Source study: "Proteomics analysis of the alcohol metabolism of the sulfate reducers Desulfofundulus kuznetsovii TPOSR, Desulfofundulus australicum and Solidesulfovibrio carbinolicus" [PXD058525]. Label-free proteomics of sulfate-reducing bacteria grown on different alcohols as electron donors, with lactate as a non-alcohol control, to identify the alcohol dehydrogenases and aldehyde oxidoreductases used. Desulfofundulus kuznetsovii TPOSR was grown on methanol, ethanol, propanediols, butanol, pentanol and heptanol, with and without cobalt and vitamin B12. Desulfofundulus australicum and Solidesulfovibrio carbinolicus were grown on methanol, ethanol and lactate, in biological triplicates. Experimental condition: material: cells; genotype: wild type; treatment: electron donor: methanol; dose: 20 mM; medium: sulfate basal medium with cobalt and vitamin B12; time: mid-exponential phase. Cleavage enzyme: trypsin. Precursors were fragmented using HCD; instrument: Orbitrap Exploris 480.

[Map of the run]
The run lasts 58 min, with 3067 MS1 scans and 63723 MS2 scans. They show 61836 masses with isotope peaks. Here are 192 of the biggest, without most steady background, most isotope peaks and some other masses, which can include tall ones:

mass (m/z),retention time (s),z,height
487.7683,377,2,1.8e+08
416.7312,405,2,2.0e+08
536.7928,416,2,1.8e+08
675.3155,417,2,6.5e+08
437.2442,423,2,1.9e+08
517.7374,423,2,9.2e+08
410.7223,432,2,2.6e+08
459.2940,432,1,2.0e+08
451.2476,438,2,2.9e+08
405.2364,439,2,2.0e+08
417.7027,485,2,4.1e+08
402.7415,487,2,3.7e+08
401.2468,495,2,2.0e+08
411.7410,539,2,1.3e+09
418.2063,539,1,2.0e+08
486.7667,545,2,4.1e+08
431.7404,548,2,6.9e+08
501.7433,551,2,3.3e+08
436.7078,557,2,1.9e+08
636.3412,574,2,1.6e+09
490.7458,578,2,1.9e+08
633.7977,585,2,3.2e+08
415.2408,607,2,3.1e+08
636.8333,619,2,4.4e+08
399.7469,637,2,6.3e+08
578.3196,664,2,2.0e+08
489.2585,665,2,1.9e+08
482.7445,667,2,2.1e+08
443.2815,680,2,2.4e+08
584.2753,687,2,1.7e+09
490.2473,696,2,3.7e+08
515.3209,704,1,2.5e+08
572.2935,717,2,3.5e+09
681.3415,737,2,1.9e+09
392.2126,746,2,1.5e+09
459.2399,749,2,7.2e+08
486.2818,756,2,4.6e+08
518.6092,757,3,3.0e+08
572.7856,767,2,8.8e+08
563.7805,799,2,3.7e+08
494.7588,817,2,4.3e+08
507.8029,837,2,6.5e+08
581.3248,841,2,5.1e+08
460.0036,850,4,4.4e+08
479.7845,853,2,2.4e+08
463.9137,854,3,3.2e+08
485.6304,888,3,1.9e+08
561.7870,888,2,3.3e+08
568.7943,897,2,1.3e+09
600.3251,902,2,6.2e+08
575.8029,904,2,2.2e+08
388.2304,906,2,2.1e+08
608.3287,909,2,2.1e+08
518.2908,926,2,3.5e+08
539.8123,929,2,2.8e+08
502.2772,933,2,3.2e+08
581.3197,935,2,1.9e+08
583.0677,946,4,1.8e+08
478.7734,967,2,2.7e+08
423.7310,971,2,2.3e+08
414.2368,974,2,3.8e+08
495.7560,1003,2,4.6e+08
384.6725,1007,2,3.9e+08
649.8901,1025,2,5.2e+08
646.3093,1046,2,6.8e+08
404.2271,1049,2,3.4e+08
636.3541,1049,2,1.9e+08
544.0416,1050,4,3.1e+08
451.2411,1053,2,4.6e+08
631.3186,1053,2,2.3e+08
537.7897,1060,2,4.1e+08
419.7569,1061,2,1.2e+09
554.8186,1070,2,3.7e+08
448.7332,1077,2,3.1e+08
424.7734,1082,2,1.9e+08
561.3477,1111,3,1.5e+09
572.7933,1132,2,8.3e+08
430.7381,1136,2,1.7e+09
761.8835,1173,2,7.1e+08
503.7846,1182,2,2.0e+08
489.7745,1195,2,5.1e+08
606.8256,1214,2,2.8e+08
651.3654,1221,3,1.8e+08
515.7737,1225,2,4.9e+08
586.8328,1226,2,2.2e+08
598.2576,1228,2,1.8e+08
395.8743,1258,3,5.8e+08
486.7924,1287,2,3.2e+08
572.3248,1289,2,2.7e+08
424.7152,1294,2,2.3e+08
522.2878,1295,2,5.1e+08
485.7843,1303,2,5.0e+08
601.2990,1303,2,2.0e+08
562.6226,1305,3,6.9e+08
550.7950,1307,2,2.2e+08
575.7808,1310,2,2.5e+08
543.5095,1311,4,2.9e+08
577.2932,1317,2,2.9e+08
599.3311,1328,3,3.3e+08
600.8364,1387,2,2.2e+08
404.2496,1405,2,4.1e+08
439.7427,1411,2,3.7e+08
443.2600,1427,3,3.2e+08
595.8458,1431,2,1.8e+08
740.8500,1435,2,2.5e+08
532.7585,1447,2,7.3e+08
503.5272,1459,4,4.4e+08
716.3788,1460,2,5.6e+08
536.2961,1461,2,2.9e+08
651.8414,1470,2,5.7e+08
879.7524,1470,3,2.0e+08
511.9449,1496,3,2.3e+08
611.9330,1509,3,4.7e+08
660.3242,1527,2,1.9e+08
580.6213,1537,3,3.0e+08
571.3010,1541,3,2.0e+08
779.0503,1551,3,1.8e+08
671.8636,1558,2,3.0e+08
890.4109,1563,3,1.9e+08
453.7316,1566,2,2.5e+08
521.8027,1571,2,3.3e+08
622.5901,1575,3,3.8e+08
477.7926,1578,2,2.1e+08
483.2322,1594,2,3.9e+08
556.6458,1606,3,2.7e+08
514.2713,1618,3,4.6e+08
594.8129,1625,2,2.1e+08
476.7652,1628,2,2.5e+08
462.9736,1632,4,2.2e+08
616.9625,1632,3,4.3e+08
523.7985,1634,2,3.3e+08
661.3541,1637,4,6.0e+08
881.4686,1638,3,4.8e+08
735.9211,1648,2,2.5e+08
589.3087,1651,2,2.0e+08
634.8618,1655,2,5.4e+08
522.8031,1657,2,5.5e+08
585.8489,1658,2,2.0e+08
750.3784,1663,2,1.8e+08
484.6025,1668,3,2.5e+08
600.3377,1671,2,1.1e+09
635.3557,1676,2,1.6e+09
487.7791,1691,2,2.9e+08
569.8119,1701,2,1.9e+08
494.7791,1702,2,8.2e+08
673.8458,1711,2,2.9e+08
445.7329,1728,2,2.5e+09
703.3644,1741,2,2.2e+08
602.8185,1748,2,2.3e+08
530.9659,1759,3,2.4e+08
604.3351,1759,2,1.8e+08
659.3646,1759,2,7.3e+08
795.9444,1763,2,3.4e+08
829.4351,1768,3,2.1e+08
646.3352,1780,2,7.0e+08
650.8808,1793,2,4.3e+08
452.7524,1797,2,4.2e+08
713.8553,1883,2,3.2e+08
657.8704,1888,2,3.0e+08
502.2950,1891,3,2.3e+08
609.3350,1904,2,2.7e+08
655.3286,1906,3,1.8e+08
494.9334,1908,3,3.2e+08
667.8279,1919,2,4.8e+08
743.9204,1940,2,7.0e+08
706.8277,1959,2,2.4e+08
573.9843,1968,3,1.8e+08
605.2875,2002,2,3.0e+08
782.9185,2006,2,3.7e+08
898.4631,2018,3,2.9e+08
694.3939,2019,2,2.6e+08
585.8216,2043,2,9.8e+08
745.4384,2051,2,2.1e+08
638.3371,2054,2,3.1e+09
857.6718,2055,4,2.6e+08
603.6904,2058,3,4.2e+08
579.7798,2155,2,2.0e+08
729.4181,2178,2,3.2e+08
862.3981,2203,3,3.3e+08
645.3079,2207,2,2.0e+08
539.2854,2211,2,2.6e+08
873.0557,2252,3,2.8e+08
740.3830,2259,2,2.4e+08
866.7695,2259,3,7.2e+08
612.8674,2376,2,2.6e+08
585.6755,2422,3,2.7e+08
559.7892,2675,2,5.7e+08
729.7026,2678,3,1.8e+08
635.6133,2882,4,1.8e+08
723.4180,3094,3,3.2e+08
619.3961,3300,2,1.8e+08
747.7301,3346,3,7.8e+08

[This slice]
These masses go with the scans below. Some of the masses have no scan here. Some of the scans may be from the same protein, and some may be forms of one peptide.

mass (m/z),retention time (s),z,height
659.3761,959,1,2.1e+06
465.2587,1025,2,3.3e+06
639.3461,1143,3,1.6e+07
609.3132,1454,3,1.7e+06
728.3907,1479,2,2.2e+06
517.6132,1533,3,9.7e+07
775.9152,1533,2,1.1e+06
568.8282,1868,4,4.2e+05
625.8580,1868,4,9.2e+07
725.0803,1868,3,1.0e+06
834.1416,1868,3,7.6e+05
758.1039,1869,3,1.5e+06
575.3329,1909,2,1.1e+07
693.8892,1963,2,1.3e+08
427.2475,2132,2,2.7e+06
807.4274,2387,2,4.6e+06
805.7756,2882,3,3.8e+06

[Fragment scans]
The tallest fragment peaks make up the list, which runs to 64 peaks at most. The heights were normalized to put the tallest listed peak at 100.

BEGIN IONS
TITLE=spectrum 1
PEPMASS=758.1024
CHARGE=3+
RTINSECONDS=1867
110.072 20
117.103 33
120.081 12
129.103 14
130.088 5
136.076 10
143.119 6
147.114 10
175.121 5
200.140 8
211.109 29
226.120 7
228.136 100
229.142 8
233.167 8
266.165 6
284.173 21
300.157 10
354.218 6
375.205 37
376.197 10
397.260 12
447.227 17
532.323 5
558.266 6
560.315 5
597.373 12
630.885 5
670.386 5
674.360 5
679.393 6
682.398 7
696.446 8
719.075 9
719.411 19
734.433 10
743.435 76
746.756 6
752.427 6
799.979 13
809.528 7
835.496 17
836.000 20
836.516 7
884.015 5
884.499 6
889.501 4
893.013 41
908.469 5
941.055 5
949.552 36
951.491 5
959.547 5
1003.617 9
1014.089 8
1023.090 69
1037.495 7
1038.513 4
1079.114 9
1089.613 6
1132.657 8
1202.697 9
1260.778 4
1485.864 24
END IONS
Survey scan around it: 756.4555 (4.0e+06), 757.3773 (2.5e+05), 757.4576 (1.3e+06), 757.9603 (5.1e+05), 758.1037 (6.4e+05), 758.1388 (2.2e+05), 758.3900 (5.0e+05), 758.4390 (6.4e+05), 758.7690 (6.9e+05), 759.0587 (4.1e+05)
Assignments: 147.114 is y1+ +K; 284.173 is y2+ +H; 397.260 is y3+ +L; 597.373 is y5+ +TV; 696.446 is y6+ +V; 809.528 is y7+ +L; 1003.617 is y9+ +GH; 1132.657 is y10+ +E; 630.885 is y11++ +K; 1485.864 is y13+ +PQ; 743.435 is y13++; 799.979 is y14++ +L; 835.496 is y15++ +A; 893.013 is y16++ +D; 949.552 is y17++ +I; 1023.090 is y18++ +F; 682.398 is y18+++; 228.136 is b2+ +VQ; 375.205 is b3+ +F; 674.360 is b6+ +IDA; 884.499 is b8+ +LP; 129.103 is y1-H2O+; 130.088 is y1-NH3+; 266.165 is y2-H2O+; 734.433 is y13-H2O++; 884.015 is y16-H2O++; 1014.089 is y18-H2O++; 211.109 is b2-NH3+; 200.140 is a2+; 752.427 is precursor-NH3+++; 226.120 is internal PQ; 300.157 is internal IDA; 354.218 is internal PQK; 447.227 is internal FIDA; 110.072 is immonium H; 120.081 is immonium F; 836.000 is y15++ M+1
Likeliest peptide: VQFIDALPQKEGHLVTVLHK
Confidence: 99%
Protein: NAD(P)H-dependent oxidoreductase subunit E (C3Y92_00825, A0A4P6HX88, Solidesulfovibrio carbinolicus)

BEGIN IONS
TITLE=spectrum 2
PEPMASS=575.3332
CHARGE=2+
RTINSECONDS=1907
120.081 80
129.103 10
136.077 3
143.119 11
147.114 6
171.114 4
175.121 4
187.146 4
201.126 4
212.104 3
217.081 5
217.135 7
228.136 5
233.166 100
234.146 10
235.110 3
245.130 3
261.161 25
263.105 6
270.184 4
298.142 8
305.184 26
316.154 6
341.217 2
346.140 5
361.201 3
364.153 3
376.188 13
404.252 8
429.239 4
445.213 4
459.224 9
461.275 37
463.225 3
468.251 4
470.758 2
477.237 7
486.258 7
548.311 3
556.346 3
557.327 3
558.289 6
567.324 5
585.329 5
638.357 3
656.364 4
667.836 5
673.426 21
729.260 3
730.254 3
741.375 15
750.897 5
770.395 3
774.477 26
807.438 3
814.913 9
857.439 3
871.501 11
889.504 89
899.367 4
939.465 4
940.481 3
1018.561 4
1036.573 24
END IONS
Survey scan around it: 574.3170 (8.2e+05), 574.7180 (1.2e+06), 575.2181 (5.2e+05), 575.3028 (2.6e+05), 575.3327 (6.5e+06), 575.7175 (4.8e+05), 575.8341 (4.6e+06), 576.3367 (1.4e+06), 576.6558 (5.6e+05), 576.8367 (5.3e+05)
Assignments: 147.114 is y1+ +K; 234.146 is y2+ +S; 305.184 is y3+ +A; 404.252 is y4+ +V; 461.275 is y5+ +G; 673.426 is y7+ +VL; 774.477 is y8+ +T; 889.504 is y9+ +D; 1036.573 is y10+ +F; 261.161 is b2+ +LF; 376.188 is b3+ +D; 477.237 is b4+ +T; 129.103 is y1-H2O+; 556.346 is y6-H2O+; 557.327 is y6-NH3+; 871.501 is y9-H2O+; 1018.561 is y10-H2O+; 459.224 is b4-H2O+; 233.166 is a2+; 143.119 is internal LG-CO; 171.114 is internal LG; 201.126 is internal TV; 228.136 is internal GVA; 235.110 is internal FD-CO; 263.105 is internal FD; 270.184 is internal VLG; 298.142 is internal DTV-H2O; 316.154 is internal DTV; 341.217 is internal LGVA; 346.140 is internal FDT-H2O; 364.153 is internal FDT; 429.239 is internal DTVL; 463.225 is internal FDTV; 120.081 is immonium F
Likeliest peptide: LFDTVLGVASK
Confidence: 99%
Protein: Glycolate oxidase iron-sulfur subunit (C3Y92_09505, A0A4P6HKI9, Solidesulfovibrio carbinolicus)

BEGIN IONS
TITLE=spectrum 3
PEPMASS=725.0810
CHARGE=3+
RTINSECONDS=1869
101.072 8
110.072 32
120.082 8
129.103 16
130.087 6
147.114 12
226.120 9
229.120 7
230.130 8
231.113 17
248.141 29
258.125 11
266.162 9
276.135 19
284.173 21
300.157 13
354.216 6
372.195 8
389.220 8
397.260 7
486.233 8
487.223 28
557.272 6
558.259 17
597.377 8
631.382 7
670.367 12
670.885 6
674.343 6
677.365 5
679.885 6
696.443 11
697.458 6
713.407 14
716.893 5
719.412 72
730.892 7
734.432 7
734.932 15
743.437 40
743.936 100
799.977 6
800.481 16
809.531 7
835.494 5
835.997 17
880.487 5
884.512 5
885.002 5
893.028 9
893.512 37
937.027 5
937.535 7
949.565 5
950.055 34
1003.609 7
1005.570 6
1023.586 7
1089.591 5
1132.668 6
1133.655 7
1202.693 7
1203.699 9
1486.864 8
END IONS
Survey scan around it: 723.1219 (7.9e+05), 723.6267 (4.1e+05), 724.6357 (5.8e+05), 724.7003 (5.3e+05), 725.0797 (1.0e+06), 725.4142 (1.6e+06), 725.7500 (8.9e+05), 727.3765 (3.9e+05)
Relative to scan 1, this peptide measures about 99.06 Da lighter. The two peak together, so the shorter may have broken off the longer in the ion source. Shared peaks include that scan's y3+, y5+, y6+, y7+, y9+, y13++, y14++ and y15++. Moved by the same mass: that scan's b3+ to 276.135 (b2+ here).
Assignments: 147.114 is y1+ +K; 284.173 is y2+ +H; 397.260 is y3+ +L; 597.377 is y5+ +TV; 696.443 is y6+ +V; 809.531 is y7+ +L; 1003.609 is y9+ +GH; 743.437 is y13++; 799.977 is y14++ +L; 835.494 is y15++ +A; 276.135 is b2+ +QF; 389.220 is b3+ +I; 129.103 is y1-H2O+; 130.087 is y1-NH3+; 266.162 is y2-H2O+; 734.432 is y13-H2O++; 258.125 is b2-H2O+; 372.195 is b3-NH3+; 486.233 is b4-H2O+; 487.223 is b4-NH3+; 557.272 is b5-H2O+; 558.259 is b5-NH3+; 670.367 is b6-H2O+; 674.343 is b12-NH3++; 730.892 is b13-NH3++; 880.487 is b16-NH3++; 937.027 is b17-NH3++; 101.072 is a1+; 248.141 is a2+; 719.412 is precursor-NH3+++; 226.120 is internal PQ; 229.120 is internal ID; 300.157 is internal IDA; 354.216 is internal PQK; 110.072 is immonium H; 120.082 is immonium F; 937.535 is b17-NH3++ M+1
Likeliest peptide: QFIDALPQKEGHLVTVLHK
Confidence: 99%
Protein: NAD(P)H-dependent oxidoreductase subunit E (C3Y92_00825, A0A4P6HX88, Solidesulfovibrio carbinolicus)

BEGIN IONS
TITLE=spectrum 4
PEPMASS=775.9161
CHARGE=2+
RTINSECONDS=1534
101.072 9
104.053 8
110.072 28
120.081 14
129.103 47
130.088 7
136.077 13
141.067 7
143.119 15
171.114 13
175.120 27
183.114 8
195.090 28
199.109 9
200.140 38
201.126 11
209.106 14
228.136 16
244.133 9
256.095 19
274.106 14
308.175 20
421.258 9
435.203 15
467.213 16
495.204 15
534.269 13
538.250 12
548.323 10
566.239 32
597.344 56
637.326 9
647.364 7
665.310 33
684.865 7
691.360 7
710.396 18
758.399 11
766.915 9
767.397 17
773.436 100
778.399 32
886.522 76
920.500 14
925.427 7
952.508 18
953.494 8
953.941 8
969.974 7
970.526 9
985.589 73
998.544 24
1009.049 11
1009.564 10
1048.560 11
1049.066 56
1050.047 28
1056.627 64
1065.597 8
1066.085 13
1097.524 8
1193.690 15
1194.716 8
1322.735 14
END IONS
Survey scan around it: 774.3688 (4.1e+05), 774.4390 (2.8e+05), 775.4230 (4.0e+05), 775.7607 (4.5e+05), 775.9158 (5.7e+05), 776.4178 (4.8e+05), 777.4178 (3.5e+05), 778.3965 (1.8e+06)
Assignments: 175.120 is y1+ +R; 548.323 is y4+ +PLY; 773.436 is y6+ +PQ; 886.522 is y7+ +L; 985.589 is y8+ +V; 1056.627 is y9+ +A; 1193.690 is y10+ +H; 597.344 is y10++; 1322.735 is y11+ +E; 710.396 is y12++ +P; 495.204 is b4+; 566.239 is b5+ +A; 665.310 is b6+ +V; 778.399 is b7+ +L; 467.213 is a4+; 538.250 is a5+; 766.915 is precursor-H2O++; 767.397 is precursor-NH3++; 143.119 is internal AV-CO; 171.114 is internal AV; 209.106 is internal HA; 308.175 is internal HAV; 421.258 is internal HAVL; 435.203 is internal PEHA; 534.269 is internal PEHAV; 101.072 is immonium Q; 104.053 is immonium M; 110.072 is immonium H; 136.077 is immonium Y
Likeliest peptide: MPEHAVLPQPLYR
Confidence: 99%
Protein: NAD(P)H-dependent oxidoreductase subunit E (C3Y92_00825, A0A4P6HX88, Solidesulfovibrio carbinolicus)

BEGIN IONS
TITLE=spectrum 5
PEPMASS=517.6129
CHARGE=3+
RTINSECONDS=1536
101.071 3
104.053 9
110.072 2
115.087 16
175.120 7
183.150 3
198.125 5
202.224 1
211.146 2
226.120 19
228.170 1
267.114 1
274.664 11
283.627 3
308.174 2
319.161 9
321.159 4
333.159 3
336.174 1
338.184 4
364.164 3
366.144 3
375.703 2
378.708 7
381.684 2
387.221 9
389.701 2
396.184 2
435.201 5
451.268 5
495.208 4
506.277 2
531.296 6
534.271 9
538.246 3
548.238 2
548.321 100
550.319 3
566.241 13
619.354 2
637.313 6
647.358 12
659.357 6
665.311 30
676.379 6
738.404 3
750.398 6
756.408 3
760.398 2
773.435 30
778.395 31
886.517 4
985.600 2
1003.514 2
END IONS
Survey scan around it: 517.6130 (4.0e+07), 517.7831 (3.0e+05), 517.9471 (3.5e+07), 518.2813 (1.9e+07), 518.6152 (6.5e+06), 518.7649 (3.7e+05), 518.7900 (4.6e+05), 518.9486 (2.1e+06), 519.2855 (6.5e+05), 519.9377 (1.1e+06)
The same neutral mass as scan 4, at another charge and at about the same time. The peaks in common include that scan's b4+, b5+, b6+, b7+, y1+, y4+, y6+ and y7+.
Assignments: 175.120 is y1+ +R; 338.184 is y2+ +Y; 451.268 is y3+ +L; 548.321 is y4+ +P; 274.664 is y4++; 676.379 is y5+ +Q; 773.435 is y6+ +P; 387.221 is y6++; 886.517 is y7+ +L; 495.208 is b4+; 566.241 is b5+ +A; 283.627 is b5++; 665.311 is b6+ +V; 333.159 is b6++; 778.395 is b7+ +L; 389.701 is b7++; 1003.514 is b9+ +PQ; 321.159 is y2-NH3+; 531.296 is y4-NH3+; 659.357 is y5-NH3+; 756.408 is y6-NH3+; 378.708 is y6-NH3++; 538.246 is a5+; 637.313 is a6+; 750.398 is a7+; 183.150 is internal LP-CO; 198.125 is internal PQ-CO; 211.146 is internal LP; 226.120 is internal PQ; 308.174 is internal HAV; 364.164 is internal PEH; 435.201 is internal PEHA; 534.271 is internal PEHAV; 647.358 is internal PEHAVL; 101.071 is immonium Q; 104.053 is immonium M; 110.072 is immonium H
Likeliest peptide: MPEHAVLPQPLYR
Confidence: 99%
Protein: NAD(P)H-dependent oxidoreductase subunit E (C3Y92_00825, A0A4P6HX88, Solidesulfovibrio carbinolicus)

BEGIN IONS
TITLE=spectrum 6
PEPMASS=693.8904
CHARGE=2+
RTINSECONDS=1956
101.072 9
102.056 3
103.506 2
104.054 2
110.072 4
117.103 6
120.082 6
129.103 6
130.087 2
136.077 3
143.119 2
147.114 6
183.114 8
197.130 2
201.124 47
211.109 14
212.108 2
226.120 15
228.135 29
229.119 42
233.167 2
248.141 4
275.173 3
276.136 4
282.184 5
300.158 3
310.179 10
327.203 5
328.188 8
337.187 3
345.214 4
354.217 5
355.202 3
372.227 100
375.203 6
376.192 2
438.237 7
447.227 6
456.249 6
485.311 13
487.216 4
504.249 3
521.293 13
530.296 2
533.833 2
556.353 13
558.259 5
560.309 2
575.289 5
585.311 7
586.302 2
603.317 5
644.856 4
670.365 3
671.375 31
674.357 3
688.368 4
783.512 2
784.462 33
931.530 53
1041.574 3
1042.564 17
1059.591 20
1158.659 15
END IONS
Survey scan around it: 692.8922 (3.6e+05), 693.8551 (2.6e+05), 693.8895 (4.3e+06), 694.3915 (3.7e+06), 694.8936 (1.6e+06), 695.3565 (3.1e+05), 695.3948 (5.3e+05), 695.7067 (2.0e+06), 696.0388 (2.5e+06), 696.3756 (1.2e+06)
Assignments: 147.114 is y1+ +K; 275.173 is y2+ +Q; 372.227 is y3+ +P; 485.311 is y4+ +L; 556.353 is y5+ +A; 671.375 is y6+ +D; 784.462 is y7+ +I; 931.530 is y8+ +F; 1059.591 is y9+ +Q; 530.296 is y9++; 1158.659 is y10+ +V; 229.119 is b2+ +EV; 328.188 is b3+ +V; 456.249 is b4+ +Q; 603.317 is b5+ +F; 129.103 is y1-H2O+; 130.087 is y1-NH3+; 354.217 is y3-H2O+; 355.202 is y3-NH3+; 1041.574 is y9-H2O+; 1042.564 is y9-NH3+; 521.293 is y9-H2O++; 211.109 is b2-H2O+; 310.179 is b3-H2O+; 438.237 is b4-H2O+; 585.311 is b5-H2O+; 102.056 is a1+; 201.124 is a2+; 226.120 is internal PQ; 228.135 is internal VQ; 248.141 is internal QF-CO; 276.136 is internal QF; 282.184 is internal ALP; 300.158 is internal IDA; 327.203 is internal VVQ; 375.203 is internal VQF; 376.192 is internal FID; 447.227 is internal FIDA; 504.249 is internal QFID; 101.072 is immonium Q; 120.082 is immonium F
Likeliest peptide: EVVQFIDALPQK
Confidence: 99%
Protein: NAD(P)H-dependent oxidoreductase subunit E (C3Y92_00825, A0A4P6HX88, Solidesulfovibrio carbinolicus)

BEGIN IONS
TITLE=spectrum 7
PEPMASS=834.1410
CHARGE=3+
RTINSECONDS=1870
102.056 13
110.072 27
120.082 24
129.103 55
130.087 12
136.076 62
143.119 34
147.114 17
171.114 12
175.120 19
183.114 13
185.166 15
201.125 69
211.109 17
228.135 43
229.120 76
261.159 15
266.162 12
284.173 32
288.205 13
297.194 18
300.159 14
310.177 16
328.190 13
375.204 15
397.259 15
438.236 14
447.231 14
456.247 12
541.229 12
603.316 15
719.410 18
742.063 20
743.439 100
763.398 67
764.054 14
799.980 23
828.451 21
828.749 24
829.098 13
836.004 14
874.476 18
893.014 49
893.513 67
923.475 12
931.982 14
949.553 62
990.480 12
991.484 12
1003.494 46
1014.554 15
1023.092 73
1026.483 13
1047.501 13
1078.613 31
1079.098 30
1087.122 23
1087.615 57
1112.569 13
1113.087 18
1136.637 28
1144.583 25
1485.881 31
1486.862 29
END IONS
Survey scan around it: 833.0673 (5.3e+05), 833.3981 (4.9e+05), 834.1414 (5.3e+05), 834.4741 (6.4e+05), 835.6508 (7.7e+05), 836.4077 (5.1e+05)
Compared with scan 1, this peptide measures about 228.12 Da heavier. The two peak together, so the shorter may have broken off the longer in the ion source. Shared peaks include that scan's y2+, y3+, y13+, y13++, y14++, y16++, y17++ and y18++. Shifted by that mass: scan 1's b2+ to 456.247 (b4+ here), b3+ to 603.316 (b5+ here).
Assignments: 147.114 is y1+ +K; 284.173 is y2+ +H; 397.259 is y3+ +L; 1485.881 is y13+; 743.439 is y13++; 799.980 is y14++ +L; 893.014 is y16++ +DA; 949.553 is y17++ +I; 1023.092 is y18++ +F; 1087.122 is y19++ +Q; 1136.637 is y20++ +V; 229.120 is b2+ +EV; 328.190 is b3+ +V; 456.247 is b4+ +Q; 603.316 is b5+ +F; 129.103 is y1-H2O+; 130.087 is y1-NH3+; 266.162 is y2-H2O+; 1078.613 is y19-NH3++; 211.109 is b2-H2O+; 310.177 is b3-H2O+; 438.236 is b4-H2O+; 102.056 is a1+; 201.125 is a2+; 228.135 is internal VQ; 300.159 is internal IDA; 375.204 is internal VQF; 447.231 is internal FIDA; 110.072 is immonium H; 120.082 is immonium F; 893.513 is y16++ M+1; 1087.615 is y19++ M+1
Likeliest peptide: EVVQFIDALPQKEGHLVTVLHK
Confidence: 90%
Protein: NAD(P)H-dependent oxidoreductase subunit E (C3Y92_00825, A0A4P6HX88, Solidesulfovibrio carbinolicus)

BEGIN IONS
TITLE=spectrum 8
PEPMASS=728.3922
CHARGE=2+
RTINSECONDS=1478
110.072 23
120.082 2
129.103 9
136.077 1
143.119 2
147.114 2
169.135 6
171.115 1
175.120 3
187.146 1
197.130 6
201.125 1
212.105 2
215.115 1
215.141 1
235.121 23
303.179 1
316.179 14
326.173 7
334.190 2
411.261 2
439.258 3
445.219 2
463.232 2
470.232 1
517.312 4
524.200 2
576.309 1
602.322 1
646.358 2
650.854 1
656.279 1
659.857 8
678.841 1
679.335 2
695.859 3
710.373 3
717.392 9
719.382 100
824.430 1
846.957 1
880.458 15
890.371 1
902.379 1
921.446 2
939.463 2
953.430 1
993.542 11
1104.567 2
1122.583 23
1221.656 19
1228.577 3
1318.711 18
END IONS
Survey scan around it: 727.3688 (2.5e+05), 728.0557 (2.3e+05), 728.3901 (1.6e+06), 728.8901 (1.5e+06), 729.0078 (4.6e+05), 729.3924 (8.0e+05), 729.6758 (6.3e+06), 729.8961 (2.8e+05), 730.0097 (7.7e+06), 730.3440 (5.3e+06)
Assignments: 175.120 is y1+ +R; 303.179 is y3+ +AG; 517.312 is y5+ +TL; 646.358 is y6+ +E; 717.392 is y7+ +A; 880.458 is y8+ +Y; 993.542 is y9+ +I; 1122.583 is y10+ +E; 1221.656 is y11+ +V; 1318.711 is y12+ +P; 659.857 is y12++; 235.121 is b2+ +HP; 334.190 is b3+ +V; 463.232 is b4+ +E; 939.463 is b8+; 470.232 is b8++; 215.115 is y2-NH3+; 1104.567 is y10-H2O+; 602.322 is y11-H2O++; 650.854 is y12-H2O++; 316.179 is b3-H2O+; 445.219 is b4-H2O+; 921.446 is b8-H2O+; 719.382 is precursor-H2O++; 169.135 is internal PV-CO; 187.146 is internal TL-CO; 197.130 is internal PV; 215.141 is internal TL; 326.173 is internal PVE; 439.258 is internal PVEI; 110.072 is immonium H; 136.077 is immonium Y
Likeliest peptide: HPVEIYAETLAGR
Confidence: 99%
Protein: Glycolate oxidase iron-sulfur subunit (C3Y92_09505, A0A4P6HKI9, Solidesulfovibrio carbinolicus)

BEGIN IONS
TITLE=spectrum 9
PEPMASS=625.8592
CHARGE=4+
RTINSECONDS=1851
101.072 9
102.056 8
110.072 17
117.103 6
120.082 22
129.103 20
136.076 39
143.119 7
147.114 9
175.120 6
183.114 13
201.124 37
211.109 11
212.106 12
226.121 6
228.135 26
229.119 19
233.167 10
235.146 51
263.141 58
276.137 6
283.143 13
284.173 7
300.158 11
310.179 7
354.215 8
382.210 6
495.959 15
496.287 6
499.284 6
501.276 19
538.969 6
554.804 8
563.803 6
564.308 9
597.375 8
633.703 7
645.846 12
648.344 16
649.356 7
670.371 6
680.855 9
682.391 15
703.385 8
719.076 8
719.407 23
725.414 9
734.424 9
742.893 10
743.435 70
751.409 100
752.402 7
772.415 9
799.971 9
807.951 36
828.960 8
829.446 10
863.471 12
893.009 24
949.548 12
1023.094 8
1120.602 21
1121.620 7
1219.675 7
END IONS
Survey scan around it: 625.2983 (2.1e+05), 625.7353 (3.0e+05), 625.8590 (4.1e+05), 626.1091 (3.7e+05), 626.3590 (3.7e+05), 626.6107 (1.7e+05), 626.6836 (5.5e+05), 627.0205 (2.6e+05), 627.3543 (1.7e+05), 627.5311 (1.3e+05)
The same neutral mass as scan 7, in a different charge state and at about the same time. Recurring here: scan 7's b2+, y1+, y2+, y13++, y14++, y16++, y17++ and y18++.
Assignments: 147.114 is y1+ +K; 284.173 is y2+ +H; 597.375 is y5+ +TVL; 743.435 is y13++; 495.959 is y13+++; 799.971 is y14++ +L; 893.009 is y16++ +DA; 949.548 is y17++ +I; 1023.094 is y18++ +F; 682.391 is y18+++; 229.119 is b2+ +EV; 129.103 is y1-H2O+; 734.424 is y13-H2O++; 211.109 is b2-H2O+; 310.179 is b3-H2O+; 102.056 is a1+; 201.124 is a2+; 300.158 is internal IDA; 354.215 is internal PQK; 101.072 is immonium Q; 110.072 is immonium H; 120.082 is immonium F
Likeliest peptide: EVVQFIDALPQKEGHLVTVLHK
Confidence: 90%
Protein: NAD(P)H-dependent oxidoreductase subunit E (C3Y92_00825, A0A4P6HX88, Solidesulfovibrio carbinolicus)

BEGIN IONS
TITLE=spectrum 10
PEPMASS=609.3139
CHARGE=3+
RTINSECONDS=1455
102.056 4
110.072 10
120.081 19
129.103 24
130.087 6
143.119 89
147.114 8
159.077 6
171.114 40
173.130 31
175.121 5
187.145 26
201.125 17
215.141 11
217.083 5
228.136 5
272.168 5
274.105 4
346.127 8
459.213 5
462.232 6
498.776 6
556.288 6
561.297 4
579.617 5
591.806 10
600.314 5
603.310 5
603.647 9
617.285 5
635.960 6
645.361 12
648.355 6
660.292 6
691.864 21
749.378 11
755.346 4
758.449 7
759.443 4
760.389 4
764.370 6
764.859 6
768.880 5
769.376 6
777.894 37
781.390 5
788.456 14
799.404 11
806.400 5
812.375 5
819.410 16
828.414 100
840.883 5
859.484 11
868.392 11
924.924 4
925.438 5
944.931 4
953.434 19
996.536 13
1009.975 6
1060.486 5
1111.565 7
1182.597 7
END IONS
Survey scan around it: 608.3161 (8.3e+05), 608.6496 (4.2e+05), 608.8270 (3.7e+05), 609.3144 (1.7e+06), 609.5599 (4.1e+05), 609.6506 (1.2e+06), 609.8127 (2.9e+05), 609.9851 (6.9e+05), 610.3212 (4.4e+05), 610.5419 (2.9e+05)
Assignments: 147.114 is y1+ +K; 788.456 is y6+; 859.484 is y7+ +A; 996.536 is y8+ +H; 498.776 is y8++; 1111.565 is y9+ +D; 556.288 is y9++; 1182.597 is y10+ +A; 591.806 is y10++; 648.355 is y11++ +L; 691.864 is y12++ +S; 749.378 is y13++ +D; 777.894 is y14++ +G; 828.414 is y15++ +T; 171.114 is b2+ +AV; 129.103 is y1-H2O+; 130.087 is y1-NH3+; 768.880 is y14-H2O++; 769.376 is y14-NH3++; 819.410 is y15-H2O++; 812.375 is b9-H2O+; 143.119 is a2+; 603.310 is precursor-H2O+++; 603.647 is precursor-NH3+++; 159.077 is internal TG; 173.130 is internal VT-CO; 201.125 is internal VT; 274.105 is internal TGD; 102.056 is immonium E; 110.072 is immonium H
Likeliest peptide: AVTGDSLADHAGWLREK
Confidence: 99%
Protein: Peroxiredoxin (C3Y92_03355, A0A4P6HKD5, Solidesulfovibrio carbinolicus)
Likely interfering peptide: TDELIAVGAEAK, charge 2, m/z 608.83; its peaks: 217.083 is b2+; 346.127 is b3+; 459.213 is b4+; 645.361 is y7+; 758.449 is y8+

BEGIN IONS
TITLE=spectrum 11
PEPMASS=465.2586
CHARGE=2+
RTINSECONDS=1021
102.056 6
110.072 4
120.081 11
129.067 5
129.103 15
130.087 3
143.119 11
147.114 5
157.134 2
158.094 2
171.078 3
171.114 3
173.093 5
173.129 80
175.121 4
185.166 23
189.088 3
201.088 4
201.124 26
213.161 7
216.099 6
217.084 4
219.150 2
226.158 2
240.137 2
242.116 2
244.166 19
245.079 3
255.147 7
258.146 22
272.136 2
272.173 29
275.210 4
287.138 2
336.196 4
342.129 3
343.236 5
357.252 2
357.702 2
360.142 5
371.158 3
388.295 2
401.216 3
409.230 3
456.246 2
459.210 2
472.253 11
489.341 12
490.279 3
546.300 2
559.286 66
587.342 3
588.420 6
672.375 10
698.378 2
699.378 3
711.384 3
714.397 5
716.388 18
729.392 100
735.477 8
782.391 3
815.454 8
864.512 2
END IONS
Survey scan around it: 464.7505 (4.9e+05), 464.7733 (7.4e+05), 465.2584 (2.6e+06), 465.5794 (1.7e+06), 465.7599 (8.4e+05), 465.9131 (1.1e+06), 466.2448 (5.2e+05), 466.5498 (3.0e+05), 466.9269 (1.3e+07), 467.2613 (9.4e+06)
Assignments: 175.121 is y1+ +R; 272.173 is y2+ +P; 401.216 is y3+ +E; 472.253 is y4+ +A; 559.286 is y5+ +S; 672.375 is y6+ +I; 729.392 is y7+ +G; 201.124 is b2+ +SL; 258.146 is b3+ +G; 158.094 is y1-NH3+; 255.147 is y2-NH3+; 711.384 is y7-H2O+; 240.137 is b3-H2O+; 173.129 is a2+; 143.119 is internal LG-CO; 171.114 is internal LG; 173.093 is internal AE-CO; 201.088 is internal AE; 102.056 is immonium E
Likeliest peptide: SLGISAEPR
Confidence: 99%
Protein: Glycolate oxidase iron-sulfur subunit (C3Y92_09505, A0A4P6HKI9, Solidesulfovibrio carbinolicus)
Likely interfering peptide: IVETEIPK, charge 2, m/z 464.77; its peaks: 147.114 is y1+; 213.161 is b2+; 244.166 is y2+; 357.252 is y3+; 587.342 is y5+; 716.388 is y6+; 815.454 is y7+

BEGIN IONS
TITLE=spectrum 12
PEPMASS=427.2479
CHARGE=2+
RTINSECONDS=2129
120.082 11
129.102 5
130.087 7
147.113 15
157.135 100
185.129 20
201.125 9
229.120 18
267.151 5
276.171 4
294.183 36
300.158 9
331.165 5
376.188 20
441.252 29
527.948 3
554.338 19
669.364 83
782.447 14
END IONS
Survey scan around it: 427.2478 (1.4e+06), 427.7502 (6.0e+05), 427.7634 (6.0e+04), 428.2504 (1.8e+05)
Assignments: 147.113 is y1+ +K; 294.183 is y2+ +F; 441.252 is y3+ +F; 554.338 is y4+ +I; 669.364 is y5+ +D; 782.447 is y6+ +L; 185.129 is b2+ +AL; 300.158 is b3+ +D; 129.102 is y1-H2O+; 130.087 is y1-NH3+; 276.171 is y2-H2O+; 157.135 is a2+; 201.125 is internal LD-CO; 229.120 is internal LD; 376.188 is internal DIF; 120.082 is immonium F
Likeliest peptide: ALDIFFK
Confidence: 99%
Protein: Glycolate oxidase iron-sulfur subunit (C3Y92_09505, A0A4P6HKI9, Solidesulfovibrio carbinolicus)

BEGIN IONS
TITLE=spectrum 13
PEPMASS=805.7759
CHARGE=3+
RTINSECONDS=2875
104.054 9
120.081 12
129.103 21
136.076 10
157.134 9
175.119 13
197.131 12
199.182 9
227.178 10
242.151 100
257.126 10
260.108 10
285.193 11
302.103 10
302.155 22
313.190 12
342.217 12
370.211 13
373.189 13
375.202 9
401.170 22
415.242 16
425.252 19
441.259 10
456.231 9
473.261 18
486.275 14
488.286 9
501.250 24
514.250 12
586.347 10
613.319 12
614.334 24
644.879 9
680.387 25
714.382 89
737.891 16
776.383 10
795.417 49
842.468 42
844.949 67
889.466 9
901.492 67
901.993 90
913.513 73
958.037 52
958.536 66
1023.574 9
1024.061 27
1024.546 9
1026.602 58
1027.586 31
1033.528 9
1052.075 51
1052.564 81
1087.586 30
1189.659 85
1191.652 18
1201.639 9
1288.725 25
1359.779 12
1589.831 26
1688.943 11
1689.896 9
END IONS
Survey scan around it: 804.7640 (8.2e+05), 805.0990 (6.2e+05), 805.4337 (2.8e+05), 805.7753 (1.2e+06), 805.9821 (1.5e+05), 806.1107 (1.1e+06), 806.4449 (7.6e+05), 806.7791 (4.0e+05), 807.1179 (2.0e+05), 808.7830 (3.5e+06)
Assignments: 175.119 is y1+ +R; 375.202 is y3+ +AE; 488.286 is y4+ +I; 714.382 is y6+ +PE; 842.468 is y7+ +K; 913.513 is y8+ +A; 1026.602 is y9+ +L; 1189.659 is y10+ +Y; 1288.725 is y11+ +V; 644.879 is y11++; 1359.779 is y12+ +A; 680.387 is y12++; 737.891 is y13++ +D; 1589.831 is y14+ +D; 795.417 is y14++; 844.949 is y15++ +V; 901.492 is y16++ +L; 958.037 is y17++ +L; 1052.075 is y19++ +GM; 1087.586 is y20++ +A; 242.151 is b3+ +GAL; 313.190 is b4+ +A; 370.211 is b5+ +G; 501.250 is b6+ +M; 614.334 is b7+ +L; 285.193 is a4+; 342.217 is a5+; 199.182 is internal LL-CO; 227.178 is internal LL; 260.108 is internal AGM; 302.155 is internal GML; 401.170 is internal VDDA; 415.242 is internal GMLL; 104.054 is immonium M; 136.076 is immonium Y; 901.993 is y16++ M+1; 958.536 is y17++ M+1
Likeliest peptide: GALAGMLLVDDAVYLAKPEIAER
Confidence: 99%
Protein: Peroxiredoxin (C3Y92_03355, A0A4P6HKD5, Solidesulfovibrio carbinolicus)

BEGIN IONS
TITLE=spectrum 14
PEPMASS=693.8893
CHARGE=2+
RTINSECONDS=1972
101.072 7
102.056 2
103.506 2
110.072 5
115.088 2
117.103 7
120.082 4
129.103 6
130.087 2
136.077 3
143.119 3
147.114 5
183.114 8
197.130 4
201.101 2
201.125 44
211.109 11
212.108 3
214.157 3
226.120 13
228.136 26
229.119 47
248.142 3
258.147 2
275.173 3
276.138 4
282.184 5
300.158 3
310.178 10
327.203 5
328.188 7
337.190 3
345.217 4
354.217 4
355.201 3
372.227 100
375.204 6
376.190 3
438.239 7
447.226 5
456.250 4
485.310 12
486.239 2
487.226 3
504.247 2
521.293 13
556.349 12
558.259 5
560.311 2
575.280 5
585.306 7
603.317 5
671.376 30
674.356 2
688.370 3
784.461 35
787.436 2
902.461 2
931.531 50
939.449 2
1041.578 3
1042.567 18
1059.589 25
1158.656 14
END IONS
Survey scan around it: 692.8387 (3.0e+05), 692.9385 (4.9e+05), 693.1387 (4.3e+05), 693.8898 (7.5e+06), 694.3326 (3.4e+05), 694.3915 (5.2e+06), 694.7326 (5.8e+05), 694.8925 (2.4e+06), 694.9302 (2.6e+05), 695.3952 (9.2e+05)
The same precursor as scan 6 and at about the same time. Recurring here: scan 6's y3+, y4+, y5+, y6+, y7+, y8+, y9+ and y10+.
Assignments: 147.114 is y1+ +K; 275.173 is y2+ +Q; 372.227 is y3+ +P; 485.310 is y4+ +L; 556.349 is y5+ +A; 671.376 is y6+ +D; 784.461 is y7+ +I; 931.531 is y8+ +F; 1059.589 is y9+ +Q; 1158.656 is y10+ +V; 229.119 is b2+ +EV; 328.188 is b3+ +V; 456.250 is b4+ +Q; 603.317 is b5+ +F; 902.461 is b8+ +IDA; 129.103 is y1-H2O+; 130.087 is y1-NH3+; 258.147 is y2-NH3+; 354.217 is y3-H2O+; 355.201 is y3-NH3+; 1041.578 is y9-H2O+; 1042.567 is y9-NH3+; 521.293 is y9-H2O++; 211.109 is b2-H2O+; 310.178 is b3-H2O+; 438.239 is b4-H2O+; 585.306 is b5-H2O+; 102.056 is a1+; 201.125 is a2+; 226.120 is internal PQ; 228.136 is internal VQ; 248.142 is internal QF-CO; 276.138 is internal QF; 282.184 is internal ALP; 300.158 is internal IDA; 327.203 is internal VVQ; 375.204 is internal VQF; 376.190 is internal FID; 447.226 is internal FIDA; 504.247 is internal QFID; 101.072 is immonium Q; 120.082 is immonium F
Likeliest peptide: EVVQFIDALPQK
Confidence: 99%
Protein: NAD(P)H-dependent oxidoreductase subunit E (C3Y92_00825, A0A4P6HX88, Solidesulfovibrio carbinolicus)

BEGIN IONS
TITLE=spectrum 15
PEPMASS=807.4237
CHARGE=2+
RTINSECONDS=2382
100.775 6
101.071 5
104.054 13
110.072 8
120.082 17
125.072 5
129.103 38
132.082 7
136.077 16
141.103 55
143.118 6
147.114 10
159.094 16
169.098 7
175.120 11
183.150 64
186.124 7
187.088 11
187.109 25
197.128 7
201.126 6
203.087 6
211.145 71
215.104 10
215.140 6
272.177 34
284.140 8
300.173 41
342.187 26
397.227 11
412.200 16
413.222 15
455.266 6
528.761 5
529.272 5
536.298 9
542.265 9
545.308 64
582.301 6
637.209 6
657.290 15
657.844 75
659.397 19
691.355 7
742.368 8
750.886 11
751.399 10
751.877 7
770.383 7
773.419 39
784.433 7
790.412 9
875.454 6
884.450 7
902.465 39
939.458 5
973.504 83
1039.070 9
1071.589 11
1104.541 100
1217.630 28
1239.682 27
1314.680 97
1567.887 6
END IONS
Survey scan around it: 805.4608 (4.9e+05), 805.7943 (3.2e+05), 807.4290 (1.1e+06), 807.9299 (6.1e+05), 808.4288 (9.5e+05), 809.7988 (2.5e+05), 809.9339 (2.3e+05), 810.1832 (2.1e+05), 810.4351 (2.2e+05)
Assignments: 175.120 is y1+ +R; 545.308 is y5+; 773.419 is y7+ +DL; 902.465 is y8+ +E; 973.504 is y9+ +A; 1104.541 is y10+ +M; 1217.630 is y11+ +L; 1314.680 is y12+ +P; 657.844 is y12++; 750.886 is y13++ +W; 300.173 is b2+ +IW; 397.227 is b3+ +P; 884.450 is y8-H2O+; 742.368 is y13-NH3++; 272.177 is a2+; 141.103 is internal PA-CO; 169.098 is internal PA; 183.150 is internal PL-CO; 203.087 is internal MA; 211.145 is internal PL; 284.140 is internal WP; 342.187 is internal PLM; 413.222 is internal PLMA; 542.265 is internal PLMAE; 104.054 is immonium M; 159.094 is immonium W
Likeliest peptide: IWPLMAEDLPATTR
Confidence: 99%
Protein: Glycolate oxidase iron-sulfur subunit (C3Y92_09505, A0A4P6HKI9, Solidesulfovibrio carbinolicus)

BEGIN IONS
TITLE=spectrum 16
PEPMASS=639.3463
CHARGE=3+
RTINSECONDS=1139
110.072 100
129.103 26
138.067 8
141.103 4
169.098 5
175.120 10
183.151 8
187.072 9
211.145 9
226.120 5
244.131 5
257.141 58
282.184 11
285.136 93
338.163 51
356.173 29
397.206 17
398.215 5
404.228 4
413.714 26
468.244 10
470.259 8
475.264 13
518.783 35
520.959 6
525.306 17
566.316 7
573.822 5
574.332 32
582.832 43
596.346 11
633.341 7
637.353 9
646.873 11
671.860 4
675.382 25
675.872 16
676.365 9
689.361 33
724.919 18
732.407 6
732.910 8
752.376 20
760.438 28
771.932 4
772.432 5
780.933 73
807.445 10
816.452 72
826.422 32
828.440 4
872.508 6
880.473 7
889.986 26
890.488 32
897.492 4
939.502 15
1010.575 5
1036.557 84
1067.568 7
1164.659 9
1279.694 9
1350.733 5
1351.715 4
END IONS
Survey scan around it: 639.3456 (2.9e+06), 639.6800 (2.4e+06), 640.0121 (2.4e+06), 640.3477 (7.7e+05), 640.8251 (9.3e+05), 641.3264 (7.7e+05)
Assignments: 175.120 is y1+ +R; 404.228 is y3+ +TQ; 475.264 is y4+ +A; 574.332 is y5+ +V; 689.361 is y6+ +D; 826.422 is y7+ +H; 413.714 is y7++; 939.502 is y8+ +L; 470.259 is y8++; 1036.557 is y9+ +P; 518.783 is y9++; 1164.659 is y10+ +K; 582.832 is y10++; 1279.694 is y11+ +D; 1350.733 is y12+ +A; 732.407 is y13++ +L; 780.933 is y14++ +P; 520.959 is y14+++; 816.452 is y15++ +A; 889.986 is y16++ +F; 285.136 is b2+ +HF; 356.173 is b3+ +A; 566.316 is b5+ +PL; 637.353 is b6+ +A; 752.376 is b7+ +D; 880.473 is b8+ +K; 573.822 is y10-H2O++; 771.932 is y14-H2O++; 807.445 is y15-H2O++; 338.163 is b3-H2O+; 257.141 is a2+; 633.341 is precursor-H2O+++; 141.103 is internal AP-CO; 169.098 is internal AP; 183.151 is internal PL-CO; 187.072 is internal AD; 211.145 is internal PL; 244.131 is internal DK; 282.184 is internal APL; 525.306 is internal PLADK; 110.072 is immonium H; 732.910 is y13++ M+1; 772.432 is y14-H2O++ M+1; 890.488 is y16++ M+1
Likeliest peptide: HFAPLADKPLHDVATQR
Confidence: 99%
Protein: Glycolate oxidase iron-sulfur subunit (C3Y92_09505, A0A4P6HKI9, Solidesulfovibrio carbinolicus)

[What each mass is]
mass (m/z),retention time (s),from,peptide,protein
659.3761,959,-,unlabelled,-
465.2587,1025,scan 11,SLGISAEPR,Glycolate oxidase iron-sulfur subunit (A0A4P6HKI9)
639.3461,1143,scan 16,HFAPLADKPLHDVATQR,Glycolate oxidase iron-sulfur subunit (A0A4P6HKI9)
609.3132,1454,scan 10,AVTGDSLADHAGWLREK,Peroxiredoxin (A0A4P6HKD5)
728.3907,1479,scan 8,HPVEIYAETLAGR,Glycolate oxidase iron-sulfur subunit (A0A4P6HKI9)
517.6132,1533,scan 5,MPEHAVLPQPLYR,NAD(P)H-dependent oxidoreductase subunit E (A0A4P6HX88)
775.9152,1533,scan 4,MPEHAVLPQPLYR,NAD(P)H-dependent oxidoreductase subunit E (A0A4P6HX88)
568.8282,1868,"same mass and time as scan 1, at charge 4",VQFIDALPQKEGHLVTVLHK,NAD(P)H-dependent oxidoreductase subunit E (A0A4P6HX88)
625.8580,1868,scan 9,EVVQFIDALPQKEGHLVTVLHK,NAD(P)H-dependent oxidoreductase subunit E (A0A4P6HX88)
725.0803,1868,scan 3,QFIDALPQKEGHLVTVLHK,NAD(P)H-dependent oxidoreductase subunit E (A0A4P6HX88)
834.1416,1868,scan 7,EVVQFIDALPQKEGHLVTVLHK,NAD(P)H-dependent oxidoreductase subunit E (A0A4P6HX88)
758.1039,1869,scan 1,VQFIDALPQKEGHLVTVLHK,NAD(P)H-dependent oxidoreductase subunit E (A0A4P6HX88)
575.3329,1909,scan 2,LFDTVLGVASK,Glycolate oxidase iron-sulfur subunit (A0A4P6HKI9)
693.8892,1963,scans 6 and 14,EVVQFIDALPQK,NAD(P)H-dependent oxidoreductase subunit E (A0A4P6HX88)
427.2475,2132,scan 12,ALDIFFK,Glycolate oxidase iron-sulfur subunit (A0A4P6HKI9)
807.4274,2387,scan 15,IWPLMAEDLPATTR,Glycolate oxidase iron-sulfur subunit (A0A4P6HKI9)
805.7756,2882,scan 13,GALAGMLLVDDAVYLAKPEIAER,Peroxiredoxin (A0A4P6HKD5)

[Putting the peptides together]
- Scans 1, 3, 4, 5, 6, 7, 9 and 14: 5 peptides of NAD(P)H-dependent oxidoreductase subunit E (C3Y92_00825, A0A4P6HX88, Solidesulfovibrio carbinolicus). These scans cover residues 14-48 of its 171 residues.
- Scans 2, 8, 11, 12, 15 and 16: 6 peptides of Glycolate oxidase iron-sulfur subunit (C3Y92_09505, A0A4P6HKI9, Solidesulfovibrio carbinolicus). These scans cover residues 88-94, 122-132, 161-177, 273-286, 334-342 and 422-434 of its 434 residues.
- Scans 10 and 13: 2 peptides of Peroxiredoxin (C3Y92_03355, A0A4P6HKD5, Solidesulfovibrio carbinolicus). These scans cover residues 32-54 and 57-73 of its 122 residues.